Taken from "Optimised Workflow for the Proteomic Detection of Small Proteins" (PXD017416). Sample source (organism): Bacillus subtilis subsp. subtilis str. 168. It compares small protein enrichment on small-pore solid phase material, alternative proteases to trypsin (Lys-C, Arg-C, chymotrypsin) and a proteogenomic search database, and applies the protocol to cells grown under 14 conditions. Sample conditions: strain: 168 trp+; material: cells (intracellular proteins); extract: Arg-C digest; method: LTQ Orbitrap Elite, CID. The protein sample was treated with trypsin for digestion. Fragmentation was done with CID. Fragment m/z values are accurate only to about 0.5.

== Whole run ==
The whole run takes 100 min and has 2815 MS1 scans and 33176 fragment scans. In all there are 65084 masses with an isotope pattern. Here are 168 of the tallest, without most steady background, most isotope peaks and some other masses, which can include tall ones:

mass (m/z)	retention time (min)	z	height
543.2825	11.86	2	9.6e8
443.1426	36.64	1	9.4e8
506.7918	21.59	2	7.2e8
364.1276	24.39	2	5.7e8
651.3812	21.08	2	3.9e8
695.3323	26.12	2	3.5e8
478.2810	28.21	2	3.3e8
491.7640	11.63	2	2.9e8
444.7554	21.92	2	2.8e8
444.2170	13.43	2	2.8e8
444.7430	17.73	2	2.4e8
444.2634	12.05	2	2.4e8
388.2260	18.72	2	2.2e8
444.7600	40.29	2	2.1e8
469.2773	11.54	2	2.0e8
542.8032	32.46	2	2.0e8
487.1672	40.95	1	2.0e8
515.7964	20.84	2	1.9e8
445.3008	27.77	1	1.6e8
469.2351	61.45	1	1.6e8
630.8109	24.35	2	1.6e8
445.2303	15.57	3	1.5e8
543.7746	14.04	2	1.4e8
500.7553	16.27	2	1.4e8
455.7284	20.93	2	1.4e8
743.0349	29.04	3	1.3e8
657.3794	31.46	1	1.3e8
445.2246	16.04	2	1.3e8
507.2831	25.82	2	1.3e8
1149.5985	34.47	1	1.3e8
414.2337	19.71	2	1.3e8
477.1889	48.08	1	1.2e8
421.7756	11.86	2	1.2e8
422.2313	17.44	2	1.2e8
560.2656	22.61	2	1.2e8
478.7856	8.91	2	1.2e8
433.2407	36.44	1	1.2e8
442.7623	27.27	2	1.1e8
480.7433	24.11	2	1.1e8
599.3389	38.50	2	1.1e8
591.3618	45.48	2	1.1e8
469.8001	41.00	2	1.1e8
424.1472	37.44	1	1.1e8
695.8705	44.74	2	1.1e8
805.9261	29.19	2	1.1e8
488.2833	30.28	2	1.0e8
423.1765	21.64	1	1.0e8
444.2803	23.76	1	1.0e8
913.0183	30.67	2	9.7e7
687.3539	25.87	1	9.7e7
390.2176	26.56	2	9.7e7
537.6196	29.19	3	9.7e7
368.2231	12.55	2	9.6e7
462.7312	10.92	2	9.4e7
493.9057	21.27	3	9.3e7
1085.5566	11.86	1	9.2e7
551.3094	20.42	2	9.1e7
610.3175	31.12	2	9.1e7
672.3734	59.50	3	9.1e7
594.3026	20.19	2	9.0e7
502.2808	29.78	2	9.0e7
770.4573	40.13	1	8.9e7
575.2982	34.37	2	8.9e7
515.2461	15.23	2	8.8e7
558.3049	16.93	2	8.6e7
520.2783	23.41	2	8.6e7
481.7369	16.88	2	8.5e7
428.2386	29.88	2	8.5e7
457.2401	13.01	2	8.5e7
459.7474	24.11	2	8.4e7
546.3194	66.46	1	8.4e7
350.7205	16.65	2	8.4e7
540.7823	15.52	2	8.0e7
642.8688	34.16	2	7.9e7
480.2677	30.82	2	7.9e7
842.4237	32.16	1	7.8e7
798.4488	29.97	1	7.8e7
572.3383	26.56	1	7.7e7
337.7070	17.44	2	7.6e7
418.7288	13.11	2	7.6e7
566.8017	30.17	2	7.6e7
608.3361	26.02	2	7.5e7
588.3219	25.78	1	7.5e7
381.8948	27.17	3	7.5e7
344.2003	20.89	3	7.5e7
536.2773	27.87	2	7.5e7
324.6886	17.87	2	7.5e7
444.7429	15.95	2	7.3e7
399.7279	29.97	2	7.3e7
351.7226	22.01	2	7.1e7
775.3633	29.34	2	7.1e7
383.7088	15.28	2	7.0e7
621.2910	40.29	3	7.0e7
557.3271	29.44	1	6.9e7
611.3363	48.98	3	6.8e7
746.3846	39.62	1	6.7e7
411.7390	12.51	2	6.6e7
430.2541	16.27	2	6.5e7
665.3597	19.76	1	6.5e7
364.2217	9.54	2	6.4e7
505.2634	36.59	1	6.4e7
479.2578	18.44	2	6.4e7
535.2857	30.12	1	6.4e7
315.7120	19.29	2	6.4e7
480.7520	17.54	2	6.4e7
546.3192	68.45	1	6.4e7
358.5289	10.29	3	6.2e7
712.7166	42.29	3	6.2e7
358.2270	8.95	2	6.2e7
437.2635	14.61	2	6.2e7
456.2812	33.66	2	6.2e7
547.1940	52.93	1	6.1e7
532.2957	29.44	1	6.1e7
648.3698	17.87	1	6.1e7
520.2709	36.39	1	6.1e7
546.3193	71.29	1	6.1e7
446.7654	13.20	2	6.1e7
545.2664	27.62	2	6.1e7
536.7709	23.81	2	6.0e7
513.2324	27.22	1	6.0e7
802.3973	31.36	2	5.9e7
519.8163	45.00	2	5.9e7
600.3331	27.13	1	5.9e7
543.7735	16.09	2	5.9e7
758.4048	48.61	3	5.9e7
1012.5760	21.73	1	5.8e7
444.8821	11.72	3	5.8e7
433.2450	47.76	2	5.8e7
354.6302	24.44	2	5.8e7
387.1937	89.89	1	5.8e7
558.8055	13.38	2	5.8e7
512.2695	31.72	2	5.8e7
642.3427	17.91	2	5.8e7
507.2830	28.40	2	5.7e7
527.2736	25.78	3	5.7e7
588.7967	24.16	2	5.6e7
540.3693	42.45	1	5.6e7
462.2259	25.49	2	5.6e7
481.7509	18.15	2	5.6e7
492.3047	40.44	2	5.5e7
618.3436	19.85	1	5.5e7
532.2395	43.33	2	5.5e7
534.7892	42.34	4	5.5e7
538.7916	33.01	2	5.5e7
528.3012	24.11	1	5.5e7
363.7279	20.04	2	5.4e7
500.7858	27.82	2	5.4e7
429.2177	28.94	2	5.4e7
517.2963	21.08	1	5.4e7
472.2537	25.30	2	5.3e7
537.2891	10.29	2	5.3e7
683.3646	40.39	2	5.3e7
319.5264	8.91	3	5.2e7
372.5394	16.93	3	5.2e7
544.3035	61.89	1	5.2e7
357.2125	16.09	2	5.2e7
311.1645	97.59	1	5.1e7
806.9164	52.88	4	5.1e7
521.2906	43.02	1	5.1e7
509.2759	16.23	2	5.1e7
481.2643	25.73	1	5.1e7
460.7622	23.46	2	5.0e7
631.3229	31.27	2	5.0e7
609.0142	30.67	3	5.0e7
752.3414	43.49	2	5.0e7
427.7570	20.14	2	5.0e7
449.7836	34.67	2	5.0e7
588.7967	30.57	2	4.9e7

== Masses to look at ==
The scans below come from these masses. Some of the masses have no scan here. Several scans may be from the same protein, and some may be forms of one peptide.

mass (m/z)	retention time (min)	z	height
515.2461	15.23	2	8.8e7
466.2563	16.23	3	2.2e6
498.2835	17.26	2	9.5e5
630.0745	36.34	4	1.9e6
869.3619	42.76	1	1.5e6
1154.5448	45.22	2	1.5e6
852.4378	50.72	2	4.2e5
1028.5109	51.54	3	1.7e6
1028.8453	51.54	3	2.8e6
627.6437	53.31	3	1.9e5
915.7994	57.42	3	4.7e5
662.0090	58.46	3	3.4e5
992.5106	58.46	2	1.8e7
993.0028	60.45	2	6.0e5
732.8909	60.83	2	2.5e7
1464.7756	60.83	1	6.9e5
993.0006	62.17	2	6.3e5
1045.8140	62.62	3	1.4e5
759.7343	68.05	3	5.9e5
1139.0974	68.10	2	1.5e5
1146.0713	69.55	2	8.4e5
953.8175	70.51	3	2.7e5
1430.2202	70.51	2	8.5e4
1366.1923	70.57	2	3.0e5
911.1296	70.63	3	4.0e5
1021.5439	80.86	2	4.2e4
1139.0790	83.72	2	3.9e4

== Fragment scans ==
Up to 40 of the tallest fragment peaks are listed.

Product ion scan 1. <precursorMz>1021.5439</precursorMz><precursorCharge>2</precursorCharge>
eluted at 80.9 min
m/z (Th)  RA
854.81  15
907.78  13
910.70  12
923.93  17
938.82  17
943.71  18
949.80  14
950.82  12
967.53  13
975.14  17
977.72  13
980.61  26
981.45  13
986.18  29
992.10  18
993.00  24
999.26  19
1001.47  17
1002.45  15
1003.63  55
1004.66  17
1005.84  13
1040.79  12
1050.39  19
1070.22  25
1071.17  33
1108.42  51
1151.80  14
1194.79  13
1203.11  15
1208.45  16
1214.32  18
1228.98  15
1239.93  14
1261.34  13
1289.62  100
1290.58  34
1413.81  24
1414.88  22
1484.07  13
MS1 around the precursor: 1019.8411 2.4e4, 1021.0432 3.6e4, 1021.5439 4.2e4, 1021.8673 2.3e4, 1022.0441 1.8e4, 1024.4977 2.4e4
Peak identities: none made
Interpretation: none found

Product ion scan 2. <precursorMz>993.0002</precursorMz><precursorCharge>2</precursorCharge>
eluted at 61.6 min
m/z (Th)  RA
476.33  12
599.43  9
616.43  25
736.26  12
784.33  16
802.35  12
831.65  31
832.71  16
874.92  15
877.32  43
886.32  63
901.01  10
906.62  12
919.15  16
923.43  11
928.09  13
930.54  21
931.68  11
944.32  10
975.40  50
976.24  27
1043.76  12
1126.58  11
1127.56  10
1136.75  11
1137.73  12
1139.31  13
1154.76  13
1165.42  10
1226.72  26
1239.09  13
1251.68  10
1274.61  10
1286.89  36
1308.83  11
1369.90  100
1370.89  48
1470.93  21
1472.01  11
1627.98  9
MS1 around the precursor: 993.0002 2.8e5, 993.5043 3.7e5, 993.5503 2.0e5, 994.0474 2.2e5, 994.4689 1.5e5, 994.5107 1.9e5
Peak identities: 476.33 y4 | 831.65 y7 | 930.54 y8 | 1043.76 y9 | 1369.90 y12 | 1470.93 y13 | 736.26 y13^2+ | 886.32 y15^2+ | 616.43 b5 | 1154.76 b10 | 877.32 y15-H2O^2+ | 599.43 b5-NH3 | 1136.75 b10-H2O | 1137.73 b10-NH3 | 1251.68 b11-NH3 | 832.71 y7 M+1 | 931.68 y8 M+1 | 1370.89 y12 M+1 | 1472.01 y13 M+1
Interpretation: DVWNTPNN[Deamidated]IVNQLSELK (confidence 0.55) or DVWNTPN[Deamidated]NIVNQLSELK (confidence 0.35)
Too few site-determining ions to place the modification firmly.
From: D-alanyl carrier protein (dltC, P39579)

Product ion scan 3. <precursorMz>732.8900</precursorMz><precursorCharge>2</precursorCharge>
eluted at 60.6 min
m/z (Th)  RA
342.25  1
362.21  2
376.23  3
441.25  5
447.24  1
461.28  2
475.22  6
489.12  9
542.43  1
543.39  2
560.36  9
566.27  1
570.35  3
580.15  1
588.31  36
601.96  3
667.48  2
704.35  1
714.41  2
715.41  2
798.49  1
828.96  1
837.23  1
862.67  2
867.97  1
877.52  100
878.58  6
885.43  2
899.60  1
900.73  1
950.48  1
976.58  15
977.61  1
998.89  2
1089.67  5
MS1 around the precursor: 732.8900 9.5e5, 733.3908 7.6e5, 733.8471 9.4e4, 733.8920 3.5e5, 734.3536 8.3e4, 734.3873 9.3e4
Peak identities: 566.27 y4 | 877.52 y7 | 976.58 y8 | 489.12 y8^2+ | 1089.67 y9 | 601.96 y10^2+ | 376.23 b3 | 588.31 b5 | 899.60 b8 | 570.35 b5-H2O | 560.36 a5 | 878.58 y7 M+1 | 977.61 y8 M+1
Interpretation: FDILVPITEFDR (confidence 0.99)
From: D-alanyl carrier protein (dltC, P39579)

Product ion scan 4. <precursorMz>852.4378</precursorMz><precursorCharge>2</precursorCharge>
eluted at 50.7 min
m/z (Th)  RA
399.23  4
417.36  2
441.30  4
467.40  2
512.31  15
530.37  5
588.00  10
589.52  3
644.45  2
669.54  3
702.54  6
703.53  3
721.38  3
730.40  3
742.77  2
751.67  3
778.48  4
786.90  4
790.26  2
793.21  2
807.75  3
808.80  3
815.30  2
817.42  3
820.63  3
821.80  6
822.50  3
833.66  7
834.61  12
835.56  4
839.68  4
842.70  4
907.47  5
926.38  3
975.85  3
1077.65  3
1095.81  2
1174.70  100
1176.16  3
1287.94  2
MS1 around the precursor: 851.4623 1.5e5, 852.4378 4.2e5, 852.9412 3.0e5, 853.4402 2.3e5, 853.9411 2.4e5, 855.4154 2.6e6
Peak identities: 778.48 y6 | 907.47 y7 | 1077.65 y9 | 1174.70 y10 | 588.00 y10^2+ | 644.45 y11^2+ | 730.40 y13^2+ | 417.36 b4 | 530.37 b5 | 926.38 b9 | 399.23 b4-H2O | 512.31 b5-H2O
Interpretation: MLATIPGLENVQMMR (confidence 0.99)
From: tRNA uridine 5-carboxymethylaminomethyl modification enzyme MnmG (mnmG, P25812)

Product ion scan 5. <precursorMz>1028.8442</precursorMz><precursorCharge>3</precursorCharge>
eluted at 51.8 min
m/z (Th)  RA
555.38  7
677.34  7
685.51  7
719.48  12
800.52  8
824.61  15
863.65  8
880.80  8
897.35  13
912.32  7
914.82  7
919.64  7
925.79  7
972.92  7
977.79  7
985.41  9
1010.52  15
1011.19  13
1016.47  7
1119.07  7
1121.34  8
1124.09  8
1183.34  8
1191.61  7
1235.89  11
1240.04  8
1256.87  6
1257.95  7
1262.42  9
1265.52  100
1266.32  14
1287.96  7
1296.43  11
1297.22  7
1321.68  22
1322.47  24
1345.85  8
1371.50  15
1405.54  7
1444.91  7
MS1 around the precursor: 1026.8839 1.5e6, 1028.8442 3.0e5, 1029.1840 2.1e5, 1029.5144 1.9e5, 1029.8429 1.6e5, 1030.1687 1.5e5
Peak identities: 824.61 y14^2+ | 1124.09 y19^2+ | 1265.52 y22^2+ | 1322.47 y23^2+ | 1371.50 y24^2+ | 555.38 b6 | 925.79 b18^2+ | 1119.07 b21^2+ | 1183.34 b22^2+ | 1240.04 b23^2+ | 1296.43 b24^2+ | 1191.61 b12-NH3 | 719.48 y6 or b14^2+
Interpretation: GGDIVLPSVKIEN[Deamidated]NPEGEEEEELINFGR (confidence 0.45) or GGDIVLPSVKIENN[Deamidated]PEGEEEEELINFGR (confidence 0.20) or GGDIVLPSVKIENNPEGEEEEELINFGR picked at isotope +1 (confidence 0.15) or something else (confidence 0.20)
From: Probable flavodoxin 2 (ykuP, O34589)

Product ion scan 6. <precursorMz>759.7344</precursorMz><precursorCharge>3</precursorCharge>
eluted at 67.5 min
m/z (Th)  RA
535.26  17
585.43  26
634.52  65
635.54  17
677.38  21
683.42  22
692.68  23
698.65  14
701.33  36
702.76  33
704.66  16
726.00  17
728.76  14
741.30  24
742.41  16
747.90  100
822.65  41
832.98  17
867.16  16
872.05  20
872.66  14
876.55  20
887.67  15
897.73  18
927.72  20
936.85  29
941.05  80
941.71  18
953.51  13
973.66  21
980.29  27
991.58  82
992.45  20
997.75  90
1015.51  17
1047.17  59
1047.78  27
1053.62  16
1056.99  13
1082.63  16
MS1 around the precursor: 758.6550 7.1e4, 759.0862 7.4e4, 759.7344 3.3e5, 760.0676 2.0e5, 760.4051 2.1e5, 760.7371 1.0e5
Peak identities: 535.26 y5 | 634.52 y6 | 876.55 y8 | 991.58 y9 | 726.00 y13^2+ | 832.98 y15^2+ | 897.73 y16^2+ | 941.05 y17^2+ | 997.75 y18^2+ | 1047.17 y19^2+ | 698.65 y19^3+ | 1082.63 y20^2+ | 701.33 b13^2+ | 822.65 b15^2+ | 872.05 b16^2+ | 936.85 b17^2+ | 980.29 b18^2+ | 973.66 y9-H2O | 927.72 b17-H2O^2+ | 585.43 b11-H2O^2+ or a6 | 635.54 y6 M+1 | 992.45 y9 M+1
Interpretation: LAVLSEDVMKTVDEIVESTAK (confidence 0.99)
From: Phosphoglucomutase (pgcA, P18159)

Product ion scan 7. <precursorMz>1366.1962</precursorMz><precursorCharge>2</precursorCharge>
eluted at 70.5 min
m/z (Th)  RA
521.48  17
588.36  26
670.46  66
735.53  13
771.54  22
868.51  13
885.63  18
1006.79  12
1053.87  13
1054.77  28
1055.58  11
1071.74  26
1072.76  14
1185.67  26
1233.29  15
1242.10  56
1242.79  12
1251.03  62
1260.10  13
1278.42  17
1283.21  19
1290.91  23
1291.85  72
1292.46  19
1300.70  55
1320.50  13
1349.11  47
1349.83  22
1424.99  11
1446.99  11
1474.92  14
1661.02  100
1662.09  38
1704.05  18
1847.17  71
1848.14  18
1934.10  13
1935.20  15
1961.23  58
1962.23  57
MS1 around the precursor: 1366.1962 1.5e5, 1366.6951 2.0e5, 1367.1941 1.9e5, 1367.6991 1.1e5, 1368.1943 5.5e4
Peak identities: 670.46 y6 | 771.54 y7 | 885.63 y8 | 1071.74 y9 | 1704.05 y14 | 1934.10 y16 | 588.36 b5 | 1290.91 b11 | 1446.99 b12 | 1661.02 b14 | 1847.17 b15 | 1961.23 b16 | 1251.03 b21^2+ | 868.51 y8-NH3 | 1054.77 y9-NH3 | 1424.99 y12-NH3 | 1055.58 y9-NH3 M+1 | 1072.76 y9 M+1 | 1662.09 b14 M+1 | 1848.14 b15 M+1 | 1935.20 y16 M+1 | 1962.23 b16 M+1
Interpretation: FDILVPITEFDRDVWNTPNNIVN (confidence 0.99)
From: D-alanyl carrier protein (dltC, P39579)

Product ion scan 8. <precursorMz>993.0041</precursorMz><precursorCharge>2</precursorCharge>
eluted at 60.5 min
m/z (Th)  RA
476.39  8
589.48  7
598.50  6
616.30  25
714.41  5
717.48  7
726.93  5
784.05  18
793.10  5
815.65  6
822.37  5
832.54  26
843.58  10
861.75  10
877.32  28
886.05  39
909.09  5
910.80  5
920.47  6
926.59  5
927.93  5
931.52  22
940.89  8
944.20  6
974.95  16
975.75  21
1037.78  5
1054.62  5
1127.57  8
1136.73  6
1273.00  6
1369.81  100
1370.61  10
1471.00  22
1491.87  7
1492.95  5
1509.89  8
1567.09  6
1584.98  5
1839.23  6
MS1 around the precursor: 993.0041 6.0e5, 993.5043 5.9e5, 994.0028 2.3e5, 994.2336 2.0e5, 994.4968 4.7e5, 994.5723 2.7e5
Peak identities: 476.39 y4 | 589.48 y5 | 717.48 y6 | 832.54 y7 | 931.52 y8 | 1369.81 y12 | 1471.00 y13 | 1584.98 y14 | 793.10 y14^2+ | 886.05 y15^2+ | 616.30 b5 | 1054.62 b9 | 1509.89 b13 | 815.65 y7-NH3 | 784.05 y14-H2O^2+ | 877.32 y15-H2O^2+ | 926.59 y16-H2O^2+ | 598.50 b5-H2O | 1136.73 b10-NH3 | 1491.87 b13-H2O | 1370.61 y12 M+1
Interpretation: DVWNTPNNIVN[Deamidated]QLSELK (confidence 0.85) or DVWNTPNNIVNQ[Deamidated]LSELK (confidence 0.15)
Too few site-determining ions to place the modification firmly.
From: D-alanyl carrier protein (dltC, P39579)

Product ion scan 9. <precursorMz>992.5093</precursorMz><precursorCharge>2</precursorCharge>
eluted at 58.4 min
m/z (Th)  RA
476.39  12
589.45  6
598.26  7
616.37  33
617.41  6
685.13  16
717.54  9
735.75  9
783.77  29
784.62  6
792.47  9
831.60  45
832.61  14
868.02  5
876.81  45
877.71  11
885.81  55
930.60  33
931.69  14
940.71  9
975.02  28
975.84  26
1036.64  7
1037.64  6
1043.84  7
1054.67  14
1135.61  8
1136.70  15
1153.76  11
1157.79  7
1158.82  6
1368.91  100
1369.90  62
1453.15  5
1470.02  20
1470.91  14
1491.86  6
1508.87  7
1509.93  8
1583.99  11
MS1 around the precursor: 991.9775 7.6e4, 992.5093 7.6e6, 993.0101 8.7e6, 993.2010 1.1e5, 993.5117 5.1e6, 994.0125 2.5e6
Compared with scan 8, the neutral mass is about 0.99 Da lighter. Recurring here: scan 8's b5, b9, y4, y5, y6 and y15^2+.
Peak identities: 476.39 y4 | 589.45 y5 | 717.54 y6 | 831.60 y7 | 930.60 y8 | 1043.84 y9 | 1157.79 y10 | 1368.91 y12 | 685.13 y12^2+ | 1470.02 y13 | 735.75 y13^2+ | 1583.99 y14 | 792.47 y14^2+ | 885.81 y15^2+ | 616.37 b5 | 1054.67 b9 | 1153.76 b10 | 1508.87 b13 | 783.77 y14-H2O^2+ | 876.81 y15-H2O^2+ | 598.26 b5-H2O | 1036.64 b9-H2O | 1135.61 b10-H2O | 1136.70 b10-NH3 | 1491.86 b13-NH3 | 617.41 b5 M+1 | 832.61 y7 M+1 | 931.69 y8 M+1 | 1158.82 y10 M+1 | 1369.90 y12 M+1 | 1470.91 y13 M+1 | 1509.93 b13 M+1
Interpretation: DVWNTPNNIVNQLSELK (confidence 0.99)
From: D-alanyl carrier protein (dltC, P39579)

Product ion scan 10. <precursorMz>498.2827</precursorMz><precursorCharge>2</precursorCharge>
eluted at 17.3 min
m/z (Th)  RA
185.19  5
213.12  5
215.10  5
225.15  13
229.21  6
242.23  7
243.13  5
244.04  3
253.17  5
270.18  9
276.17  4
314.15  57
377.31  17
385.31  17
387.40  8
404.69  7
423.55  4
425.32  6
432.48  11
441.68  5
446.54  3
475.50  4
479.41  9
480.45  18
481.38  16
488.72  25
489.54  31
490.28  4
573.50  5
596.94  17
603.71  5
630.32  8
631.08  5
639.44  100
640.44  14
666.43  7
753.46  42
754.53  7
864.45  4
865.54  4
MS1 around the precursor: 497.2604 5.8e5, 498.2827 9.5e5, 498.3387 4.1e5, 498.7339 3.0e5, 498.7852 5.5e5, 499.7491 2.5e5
Peak identities: 425.32 y3 | 666.43 y6 | 753.46 y7 | 377.31 y7^2+ | 243.13 b2 | 387.40 b4 | 270.18 y2-H2O | 864.45 y8-H2O | 225.15 b2-H2O | 215.10 a2 | 489.54 precursor-H2O^2+ | 754.53 y7 M+1
Interpretation: IESGIAHIR (confidence 0.99)
From: Small ribosomal subunit protein uS11 (rpsK, P04969)

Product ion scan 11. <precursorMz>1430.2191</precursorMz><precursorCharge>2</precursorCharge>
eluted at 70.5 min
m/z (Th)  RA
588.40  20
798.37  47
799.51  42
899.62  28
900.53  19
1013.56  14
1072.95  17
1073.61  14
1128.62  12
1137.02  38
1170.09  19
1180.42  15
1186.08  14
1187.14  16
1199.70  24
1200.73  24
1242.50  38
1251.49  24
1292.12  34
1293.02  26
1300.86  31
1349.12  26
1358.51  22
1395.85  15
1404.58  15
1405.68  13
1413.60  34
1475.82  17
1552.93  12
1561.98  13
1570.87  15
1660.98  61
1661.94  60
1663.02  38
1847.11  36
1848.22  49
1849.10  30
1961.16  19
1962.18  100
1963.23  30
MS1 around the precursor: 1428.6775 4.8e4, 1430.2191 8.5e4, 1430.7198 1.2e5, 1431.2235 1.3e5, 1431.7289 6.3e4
Against scan 7, the neutral mass is about 128.05 Da heavier. The peaks in common include scan 7's b5, b14 and b15. Shifted by that mass: scan 7's y6 to 798.37 (y7 here), y8 to 1013.56 (y9 here), y9 to 1199.70 (y10 here).
Peak identities: 798.37 y7 | 1013.56 y9 | 1199.70 y10 | 1413.60 y12 | 588.40 b5 | 1561.98 b13 | 1660.98 b14 | 1847.11 b15 | 1395.85 y12-H2O | 1552.93 y13-NH3 | 899.62 b8 or y8 | 1137.02 y19^2+ or b19^2+ | 1961.16 b16 or y16 | 1661.94 b14 M+1 | 1848.22 b15 M+1
Interpretation: FDILVPITEFDRDVWNTPNNIVNQ (confidence 0.90)
From: D-alanyl carrier protein (dltC, P39579)

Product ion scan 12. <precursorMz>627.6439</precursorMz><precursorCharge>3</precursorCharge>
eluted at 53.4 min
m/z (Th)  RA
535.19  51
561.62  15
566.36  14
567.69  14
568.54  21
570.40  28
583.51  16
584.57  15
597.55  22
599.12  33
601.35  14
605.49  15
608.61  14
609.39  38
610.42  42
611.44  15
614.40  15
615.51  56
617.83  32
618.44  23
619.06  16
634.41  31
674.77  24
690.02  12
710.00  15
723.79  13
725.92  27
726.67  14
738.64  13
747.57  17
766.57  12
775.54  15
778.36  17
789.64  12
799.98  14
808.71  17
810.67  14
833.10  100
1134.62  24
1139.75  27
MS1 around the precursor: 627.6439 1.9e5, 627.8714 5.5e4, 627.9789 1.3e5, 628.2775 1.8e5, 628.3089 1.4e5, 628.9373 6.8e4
Compared with scan 6, the neutral mass is about 396.27 Da lighter. The peaks in common include that scan's y5, y6, y13^2+ and y15^2+. Moved by the same mass, divided by the ion's charge: scan 6's b17^2+ to 738.64 (b13^2+ here).
Peak identities: 535.19 y5 | 634.41 y6 | 747.57 y7 | 725.92 y13^2+ | 775.54 y14^2+ | 833.10 y15^2+ | 599.12 y16^3+ | 1134.62 b10 | 567.69 b10^2+ | 738.64 b13^2+ | 615.51 b11-H2O^2+
Interpretation: SEDVMKTVDEIVESTAK (confidence 0.99)
From: Phosphoglucomutase (pgcA, P18159)

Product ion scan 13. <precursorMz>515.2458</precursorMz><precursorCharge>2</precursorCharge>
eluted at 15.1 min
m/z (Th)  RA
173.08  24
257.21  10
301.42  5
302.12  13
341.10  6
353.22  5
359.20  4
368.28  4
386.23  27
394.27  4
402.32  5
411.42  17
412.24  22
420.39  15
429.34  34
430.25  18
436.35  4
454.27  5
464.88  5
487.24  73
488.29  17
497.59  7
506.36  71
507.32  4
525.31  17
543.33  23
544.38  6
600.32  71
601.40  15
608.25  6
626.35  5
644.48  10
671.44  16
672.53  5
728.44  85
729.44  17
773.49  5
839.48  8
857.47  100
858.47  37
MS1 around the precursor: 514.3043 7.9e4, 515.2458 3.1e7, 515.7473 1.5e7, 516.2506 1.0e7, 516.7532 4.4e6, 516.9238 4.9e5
Peak identities: none made
Interpretation: no peptide assigned

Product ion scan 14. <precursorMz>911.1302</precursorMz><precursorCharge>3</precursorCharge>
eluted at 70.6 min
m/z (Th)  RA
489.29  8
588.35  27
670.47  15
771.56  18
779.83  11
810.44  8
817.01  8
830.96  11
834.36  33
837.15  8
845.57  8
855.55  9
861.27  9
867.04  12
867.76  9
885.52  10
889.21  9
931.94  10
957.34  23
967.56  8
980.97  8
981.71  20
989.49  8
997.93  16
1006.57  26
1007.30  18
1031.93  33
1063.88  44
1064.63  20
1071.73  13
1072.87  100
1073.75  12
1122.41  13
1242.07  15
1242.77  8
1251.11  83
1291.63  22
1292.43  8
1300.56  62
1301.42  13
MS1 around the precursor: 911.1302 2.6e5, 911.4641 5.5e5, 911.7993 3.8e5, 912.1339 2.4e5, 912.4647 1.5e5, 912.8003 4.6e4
Same neutral mass as scan 7, in a different charge state and at about the same time. The peaks in common include that scan's b5, b21^2+, y6, y7, y8 and y9.
Peak identities: 670.47 y6 | 771.56 y7 | 885.52 y8 | 1071.73 y9 | 967.56 y16^2+ | 1072.87 y18^2+ | 1122.41 y19^2+ | 489.29 b4 | 588.35 b5 | 830.96 b14^2+ | 980.97 b16^2+ | 1031.93 b17^2+ | 1251.11 b21^2+ | 1300.56 b22^2+ | 1063.88 y18-H2O^2+
Interpretation: FDILVPITEFDRDVWNTPNNIVN (confidence 0.90)
From: D-alanyl carrier protein (dltC, P39579)

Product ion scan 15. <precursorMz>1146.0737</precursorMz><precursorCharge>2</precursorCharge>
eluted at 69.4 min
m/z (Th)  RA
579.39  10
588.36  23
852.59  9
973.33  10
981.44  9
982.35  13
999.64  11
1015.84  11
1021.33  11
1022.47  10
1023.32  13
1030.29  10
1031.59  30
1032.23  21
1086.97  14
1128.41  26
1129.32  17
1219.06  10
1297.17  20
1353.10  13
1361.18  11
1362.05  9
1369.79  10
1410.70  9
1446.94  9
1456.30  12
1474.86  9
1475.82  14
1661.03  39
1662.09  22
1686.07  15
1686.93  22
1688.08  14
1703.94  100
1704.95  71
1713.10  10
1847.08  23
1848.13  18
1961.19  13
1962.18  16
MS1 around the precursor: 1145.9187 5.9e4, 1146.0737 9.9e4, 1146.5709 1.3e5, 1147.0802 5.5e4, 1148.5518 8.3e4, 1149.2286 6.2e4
Against scan 14, this peptide measures about 440.24 Da lighter. The peaks in common include scan 14's b5 and b17^2+. Shifted by that mass, divided by the ion's charge: that scan's y18^2+ to 852.59 (y14^2+ here).
Peak identities: 1703.94 y14 | 852.59 y14^2+ | 588.36 b5 | 1446.94 b12 | 1661.03 b14 | 1847.08 b15 | 1961.19 b16 | 1031.59 b17^2+ | 1475.82 y12-H2O | 1686.93 y14-NH3 | 1662.09 b14 M+1 | 1688.08 y14-NH3 M+1 | 1704.95 y14 M+1 | 1848.13 b15 M+1 | 1962.18 b16 M+1
Interpretation: FDILVPITEFDRDVWNTPN (confidence 0.75) or something else (confidence 0.25)
From: D-alanyl carrier protein (dltC, P39579), if the peptide is right

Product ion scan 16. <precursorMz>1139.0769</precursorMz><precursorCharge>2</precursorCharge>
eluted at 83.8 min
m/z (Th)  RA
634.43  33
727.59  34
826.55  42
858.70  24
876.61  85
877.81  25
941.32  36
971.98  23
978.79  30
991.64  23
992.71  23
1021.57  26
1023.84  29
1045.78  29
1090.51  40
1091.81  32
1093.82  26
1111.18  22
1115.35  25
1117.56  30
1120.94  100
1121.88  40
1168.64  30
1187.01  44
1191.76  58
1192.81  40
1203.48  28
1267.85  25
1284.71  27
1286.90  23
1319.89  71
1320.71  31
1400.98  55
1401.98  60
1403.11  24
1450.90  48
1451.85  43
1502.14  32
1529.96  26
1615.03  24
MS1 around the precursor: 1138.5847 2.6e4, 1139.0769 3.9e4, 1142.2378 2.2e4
The same neutral mass as scan 6, at another charge, but 16 min later. Shared peaks include that scan's y6, y8, y9 and y17^2+.
Peak identities: 634.43 y6 | 876.61 y8 | 991.64 y9 | 1090.51 y10 | 1191.76 y11 | 1319.89 y12 | 1450.90 y13 | 941.32 y17^2+ | 1286.90 b12 | 1401.98 b13 | 1192.81 y11 M+1 | 1320.71 y12 M+1 | 1403.11 b13 M+1 | 1451.85 y13 M+1
Interpretation: LAVLSEDVMKTVDEIVESTAK (confidence 0.90)
From: Phosphoglucomutase (pgcA, P18159)

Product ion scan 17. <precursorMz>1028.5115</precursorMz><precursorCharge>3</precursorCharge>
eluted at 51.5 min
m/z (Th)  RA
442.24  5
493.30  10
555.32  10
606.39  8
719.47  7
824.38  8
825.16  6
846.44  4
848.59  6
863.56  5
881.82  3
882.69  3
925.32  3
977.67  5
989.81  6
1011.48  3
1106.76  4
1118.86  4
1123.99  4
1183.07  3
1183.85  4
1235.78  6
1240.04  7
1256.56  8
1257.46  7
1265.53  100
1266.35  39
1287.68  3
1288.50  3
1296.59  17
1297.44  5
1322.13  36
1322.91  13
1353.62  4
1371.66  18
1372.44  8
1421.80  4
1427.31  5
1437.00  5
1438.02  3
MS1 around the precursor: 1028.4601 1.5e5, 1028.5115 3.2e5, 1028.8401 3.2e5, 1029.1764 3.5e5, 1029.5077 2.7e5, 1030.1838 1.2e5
Peak identities: 493.30 y4 | 606.39 y5 | 719.47 y6 | 848.59 y7 | 977.67 y8 | 1106.76 y9 | 1235.78 y10 | 1421.80 y12 | 824.38 y14^2+ | 1265.53 y22^2+ | 1322.13 y23^2+ | 1371.66 y24^2+ | 442.24 b5 | 555.32 b6 | 1437.00 b14 | 925.32 b18^2+ | 989.81 b19^2+ | 1118.86 b21^2+ | 1183.07 b22^2+ | 1296.59 b24^2+ | 1438.02 b14 M+1
Interpretation: GGDIVLPSVKIENNPEGEEEEELINFGR (confidence 0.99)
From: Probable flavodoxin 2 (ykuP, O34589)

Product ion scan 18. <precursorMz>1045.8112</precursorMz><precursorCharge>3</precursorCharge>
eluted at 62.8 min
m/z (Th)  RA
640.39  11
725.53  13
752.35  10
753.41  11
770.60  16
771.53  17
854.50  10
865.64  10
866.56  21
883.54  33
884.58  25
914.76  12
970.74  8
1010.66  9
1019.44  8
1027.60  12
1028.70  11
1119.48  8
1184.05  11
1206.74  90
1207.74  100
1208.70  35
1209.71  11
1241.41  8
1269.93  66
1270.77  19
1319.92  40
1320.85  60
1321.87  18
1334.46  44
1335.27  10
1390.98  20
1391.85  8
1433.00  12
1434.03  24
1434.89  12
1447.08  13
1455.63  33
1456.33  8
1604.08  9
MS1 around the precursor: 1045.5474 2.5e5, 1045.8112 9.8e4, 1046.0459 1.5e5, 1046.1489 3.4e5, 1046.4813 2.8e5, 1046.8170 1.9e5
Peak identities: 725.53 y7 | 854.50 y8 | 1019.44 y17^2+ | 1119.48 y19^2+ | 1241.41 y21^2+ | 1269.93 y22^2+ | 1334.46 y23^2+ | 1390.98 y24^2+ | 970.74 y25^3+ | 770.60 b7 | 1010.66 b9-NH3 or y17-H2O^2+ | 1027.60 b9 or b17^2+ | 1455.63 y25^2+ or b13
Interpretation: LIELEGDEQALEDC[Carbamidomethyl]FYKDLEFGTGGMR (confidence 0.90)
From: Phosphoglucomutase (pgcA, P18159)

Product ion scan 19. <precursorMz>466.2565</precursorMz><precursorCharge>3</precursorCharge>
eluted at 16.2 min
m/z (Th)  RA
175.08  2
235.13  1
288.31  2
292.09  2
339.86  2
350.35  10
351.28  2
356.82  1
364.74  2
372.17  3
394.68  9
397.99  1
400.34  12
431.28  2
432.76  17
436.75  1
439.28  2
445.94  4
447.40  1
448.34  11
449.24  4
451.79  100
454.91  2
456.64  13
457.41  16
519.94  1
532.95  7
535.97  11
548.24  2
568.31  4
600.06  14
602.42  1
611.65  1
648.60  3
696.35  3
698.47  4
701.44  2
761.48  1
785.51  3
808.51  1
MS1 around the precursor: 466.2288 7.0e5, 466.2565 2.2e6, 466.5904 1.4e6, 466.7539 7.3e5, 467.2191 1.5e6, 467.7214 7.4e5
Peak identities: 175.08 y1 | 439.28 y3 | 568.31 y4 | 696.35 y5 | 535.97 y8^2+ | 600.06 y9^2+ | 400.34 y9^3+ | 648.60 y10^2+ | 432.76 y10^3+ | 457.41 b4-NH3
Interpretation: TPKFKVQEYTR (confidence 0.99)
From: Small ribosomal subunit protein uS14B (rpsN1, P12878)

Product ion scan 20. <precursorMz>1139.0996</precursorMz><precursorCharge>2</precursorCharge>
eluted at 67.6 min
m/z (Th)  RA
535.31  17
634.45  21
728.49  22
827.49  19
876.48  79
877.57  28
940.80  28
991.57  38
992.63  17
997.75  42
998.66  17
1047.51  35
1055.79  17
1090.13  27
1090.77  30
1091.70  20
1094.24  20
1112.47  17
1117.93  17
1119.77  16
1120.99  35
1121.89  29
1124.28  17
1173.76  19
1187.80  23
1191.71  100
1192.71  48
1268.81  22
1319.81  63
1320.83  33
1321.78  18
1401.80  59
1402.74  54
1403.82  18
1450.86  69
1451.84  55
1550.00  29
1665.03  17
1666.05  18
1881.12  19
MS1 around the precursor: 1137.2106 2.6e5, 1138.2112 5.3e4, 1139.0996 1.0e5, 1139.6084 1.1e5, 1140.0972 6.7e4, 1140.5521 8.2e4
Same neutral mass as scan 6, in a different charge state and at about the same time. Shared peaks include scan 6's y5, y6, y8, y9, y18^2+ and y19^2+.
Peak identities: 535.31 y5 | 634.45 y6 | 876.48 y8 | 991.57 y9 | 1090.77 y10 | 1191.71 y11 | 1319.81 y12 | 1450.86 y13 | 1550.00 y14 | 1665.03 y15 | 1881.12 y17 | 997.75 y18^2+ | 1047.51 y19^2+ | 728.49 b7 | 827.49 b8 | 1187.80 b11 | 1401.80 b13 | 1173.76 y11-H2O | 1268.81 b12-H2O | 877.57 y8 M+1 | 992.63 y9 M+1 | 1091.70 y10 M+1 | 1192.71 y11 M+1 | 1320.83 y12 M+1 | 1402.74 b13 M+1 | 1451.84 y13 M+1 | 1666.05 y15 M+1
Interpretation: LAVLSEDVMKTVDEIVESTAK (confidence 0.99)
From: Phosphoglucomutase (pgcA, P18159)

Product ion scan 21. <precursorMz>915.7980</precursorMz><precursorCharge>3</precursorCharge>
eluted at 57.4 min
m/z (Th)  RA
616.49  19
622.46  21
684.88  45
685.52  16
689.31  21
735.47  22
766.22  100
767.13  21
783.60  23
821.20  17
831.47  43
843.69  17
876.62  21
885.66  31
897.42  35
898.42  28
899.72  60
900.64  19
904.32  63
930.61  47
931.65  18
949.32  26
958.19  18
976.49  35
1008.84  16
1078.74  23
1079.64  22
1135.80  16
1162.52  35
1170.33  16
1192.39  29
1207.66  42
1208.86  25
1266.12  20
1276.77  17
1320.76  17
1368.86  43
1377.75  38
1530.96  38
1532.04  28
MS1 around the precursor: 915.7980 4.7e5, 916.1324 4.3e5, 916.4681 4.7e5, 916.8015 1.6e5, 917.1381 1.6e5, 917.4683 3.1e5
Compared with scan 9, the neutral mass is about 761.37 Da heavier. Recurring here: scan 9's y7, y8, y12, y12^2+, y13^2+ and y15^2+. Moved by the same mass: that scan's b5 to 1377.75 (b11 here).
Peak identities: 831.47 y7 | 930.61 y8 | 1368.86 y12 | 684.88 y12^2+ | 735.47 y13^2+ | 885.66 y15^2+ | 1266.12 y21^2+ | 976.49 b8 | 1162.52 b9 | 1276.77 b10 | 1377.75 b11 | 689.31 b11^2+ | 958.19 b16^2+ | 1135.80 b19^2+ | 783.60 y14-H2O^2+ | 876.62 y15-H2O^2+ | 899.72 b15-H2O^2+ | 1170.33 b20-H2O^2+ | 931.65 y8 M+1
Interpretation: ITEFDRDVWNTPNNIVNQLSELK (confidence 0.90)
From: D-alanyl carrier protein (dltC, P39579)

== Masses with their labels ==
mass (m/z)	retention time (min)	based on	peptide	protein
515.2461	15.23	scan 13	not assigned	-
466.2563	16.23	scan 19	TPKFKVQEYTR	rpsN1
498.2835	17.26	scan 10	IESGIAHIR	rpsK
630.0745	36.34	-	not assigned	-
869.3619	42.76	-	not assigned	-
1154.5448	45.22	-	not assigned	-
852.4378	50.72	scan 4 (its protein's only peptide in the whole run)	MLATIPGLENVQMMR	mnmG (rests on one peptide)
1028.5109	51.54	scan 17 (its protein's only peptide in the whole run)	GGDIVLPSVKIENNPEGEEEEELINFGR	ykuP (rests on one peptide)
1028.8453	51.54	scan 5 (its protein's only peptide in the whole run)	GGDIVLPSVKIEN[Deamidated]NPEGEEEEELINFGR (modification uncertain)	ykuP (rests on one peptide)
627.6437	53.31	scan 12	SEDVMKTVDEIVESTAK	pgcA
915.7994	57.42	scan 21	ITEFDRDVWNTPNNIVNQLSELK	dltC
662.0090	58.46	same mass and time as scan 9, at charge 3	DVWNTPNNIVNQLSELK	dltC
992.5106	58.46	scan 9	DVWNTPNNIVNQLSELK	dltC
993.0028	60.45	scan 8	DVWNTPNNIVN[Deamidated]QLSELK (site uncertain)	dltC
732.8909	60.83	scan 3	FDILVPITEFDR	dltC
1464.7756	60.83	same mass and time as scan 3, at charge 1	FDILVPITEFDR	dltC
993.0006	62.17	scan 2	DVWNTPNN[Deamidated]IVNQLSELK (site uncertain)	dltC
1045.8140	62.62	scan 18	LIELEGDEQALEDC[Carbamidomethyl]FYKDLEFGTGGMR	pgcA
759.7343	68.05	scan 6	LAVLSEDVMKTVDEIVESTAK	pgcA
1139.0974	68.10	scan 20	LAVLSEDVMKTVDEIVESTAK	pgcA
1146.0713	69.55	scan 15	FDILVPITEFDRDVWNTPN (uncertain)	dltC, if the peptide is right
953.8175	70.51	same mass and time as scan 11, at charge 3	FDILVPITEFDRDVWNTPNNIVNQ	dltC
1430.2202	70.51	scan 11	FDILVPITEFDRDVWNTPNNIVNQ	dltC
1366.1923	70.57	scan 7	FDILVPITEFDRDVWNTPNNIVN	dltC
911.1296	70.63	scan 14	FDILVPITEFDRDVWNTPNNIVN	dltC
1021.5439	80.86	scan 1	not assigned	-
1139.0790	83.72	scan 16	LAVLSEDVMKTVDEIVESTAK	pgcA

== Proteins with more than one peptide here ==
- Scans 2, 3, 7, 8, 9, 11, 14 and 21: 5 peptides of D-alanyl carrier protein (dltC, P39579). These scans cover residues 50-78 of its 78 residues. Scan 15 may belong here too.
- Scans 6, 12, 16, 18 and 20: 3 peptides of Phosphoglucomutase (pgcA, P18159). These scans cover residues 24-50 and 561-581 of its 581 residues.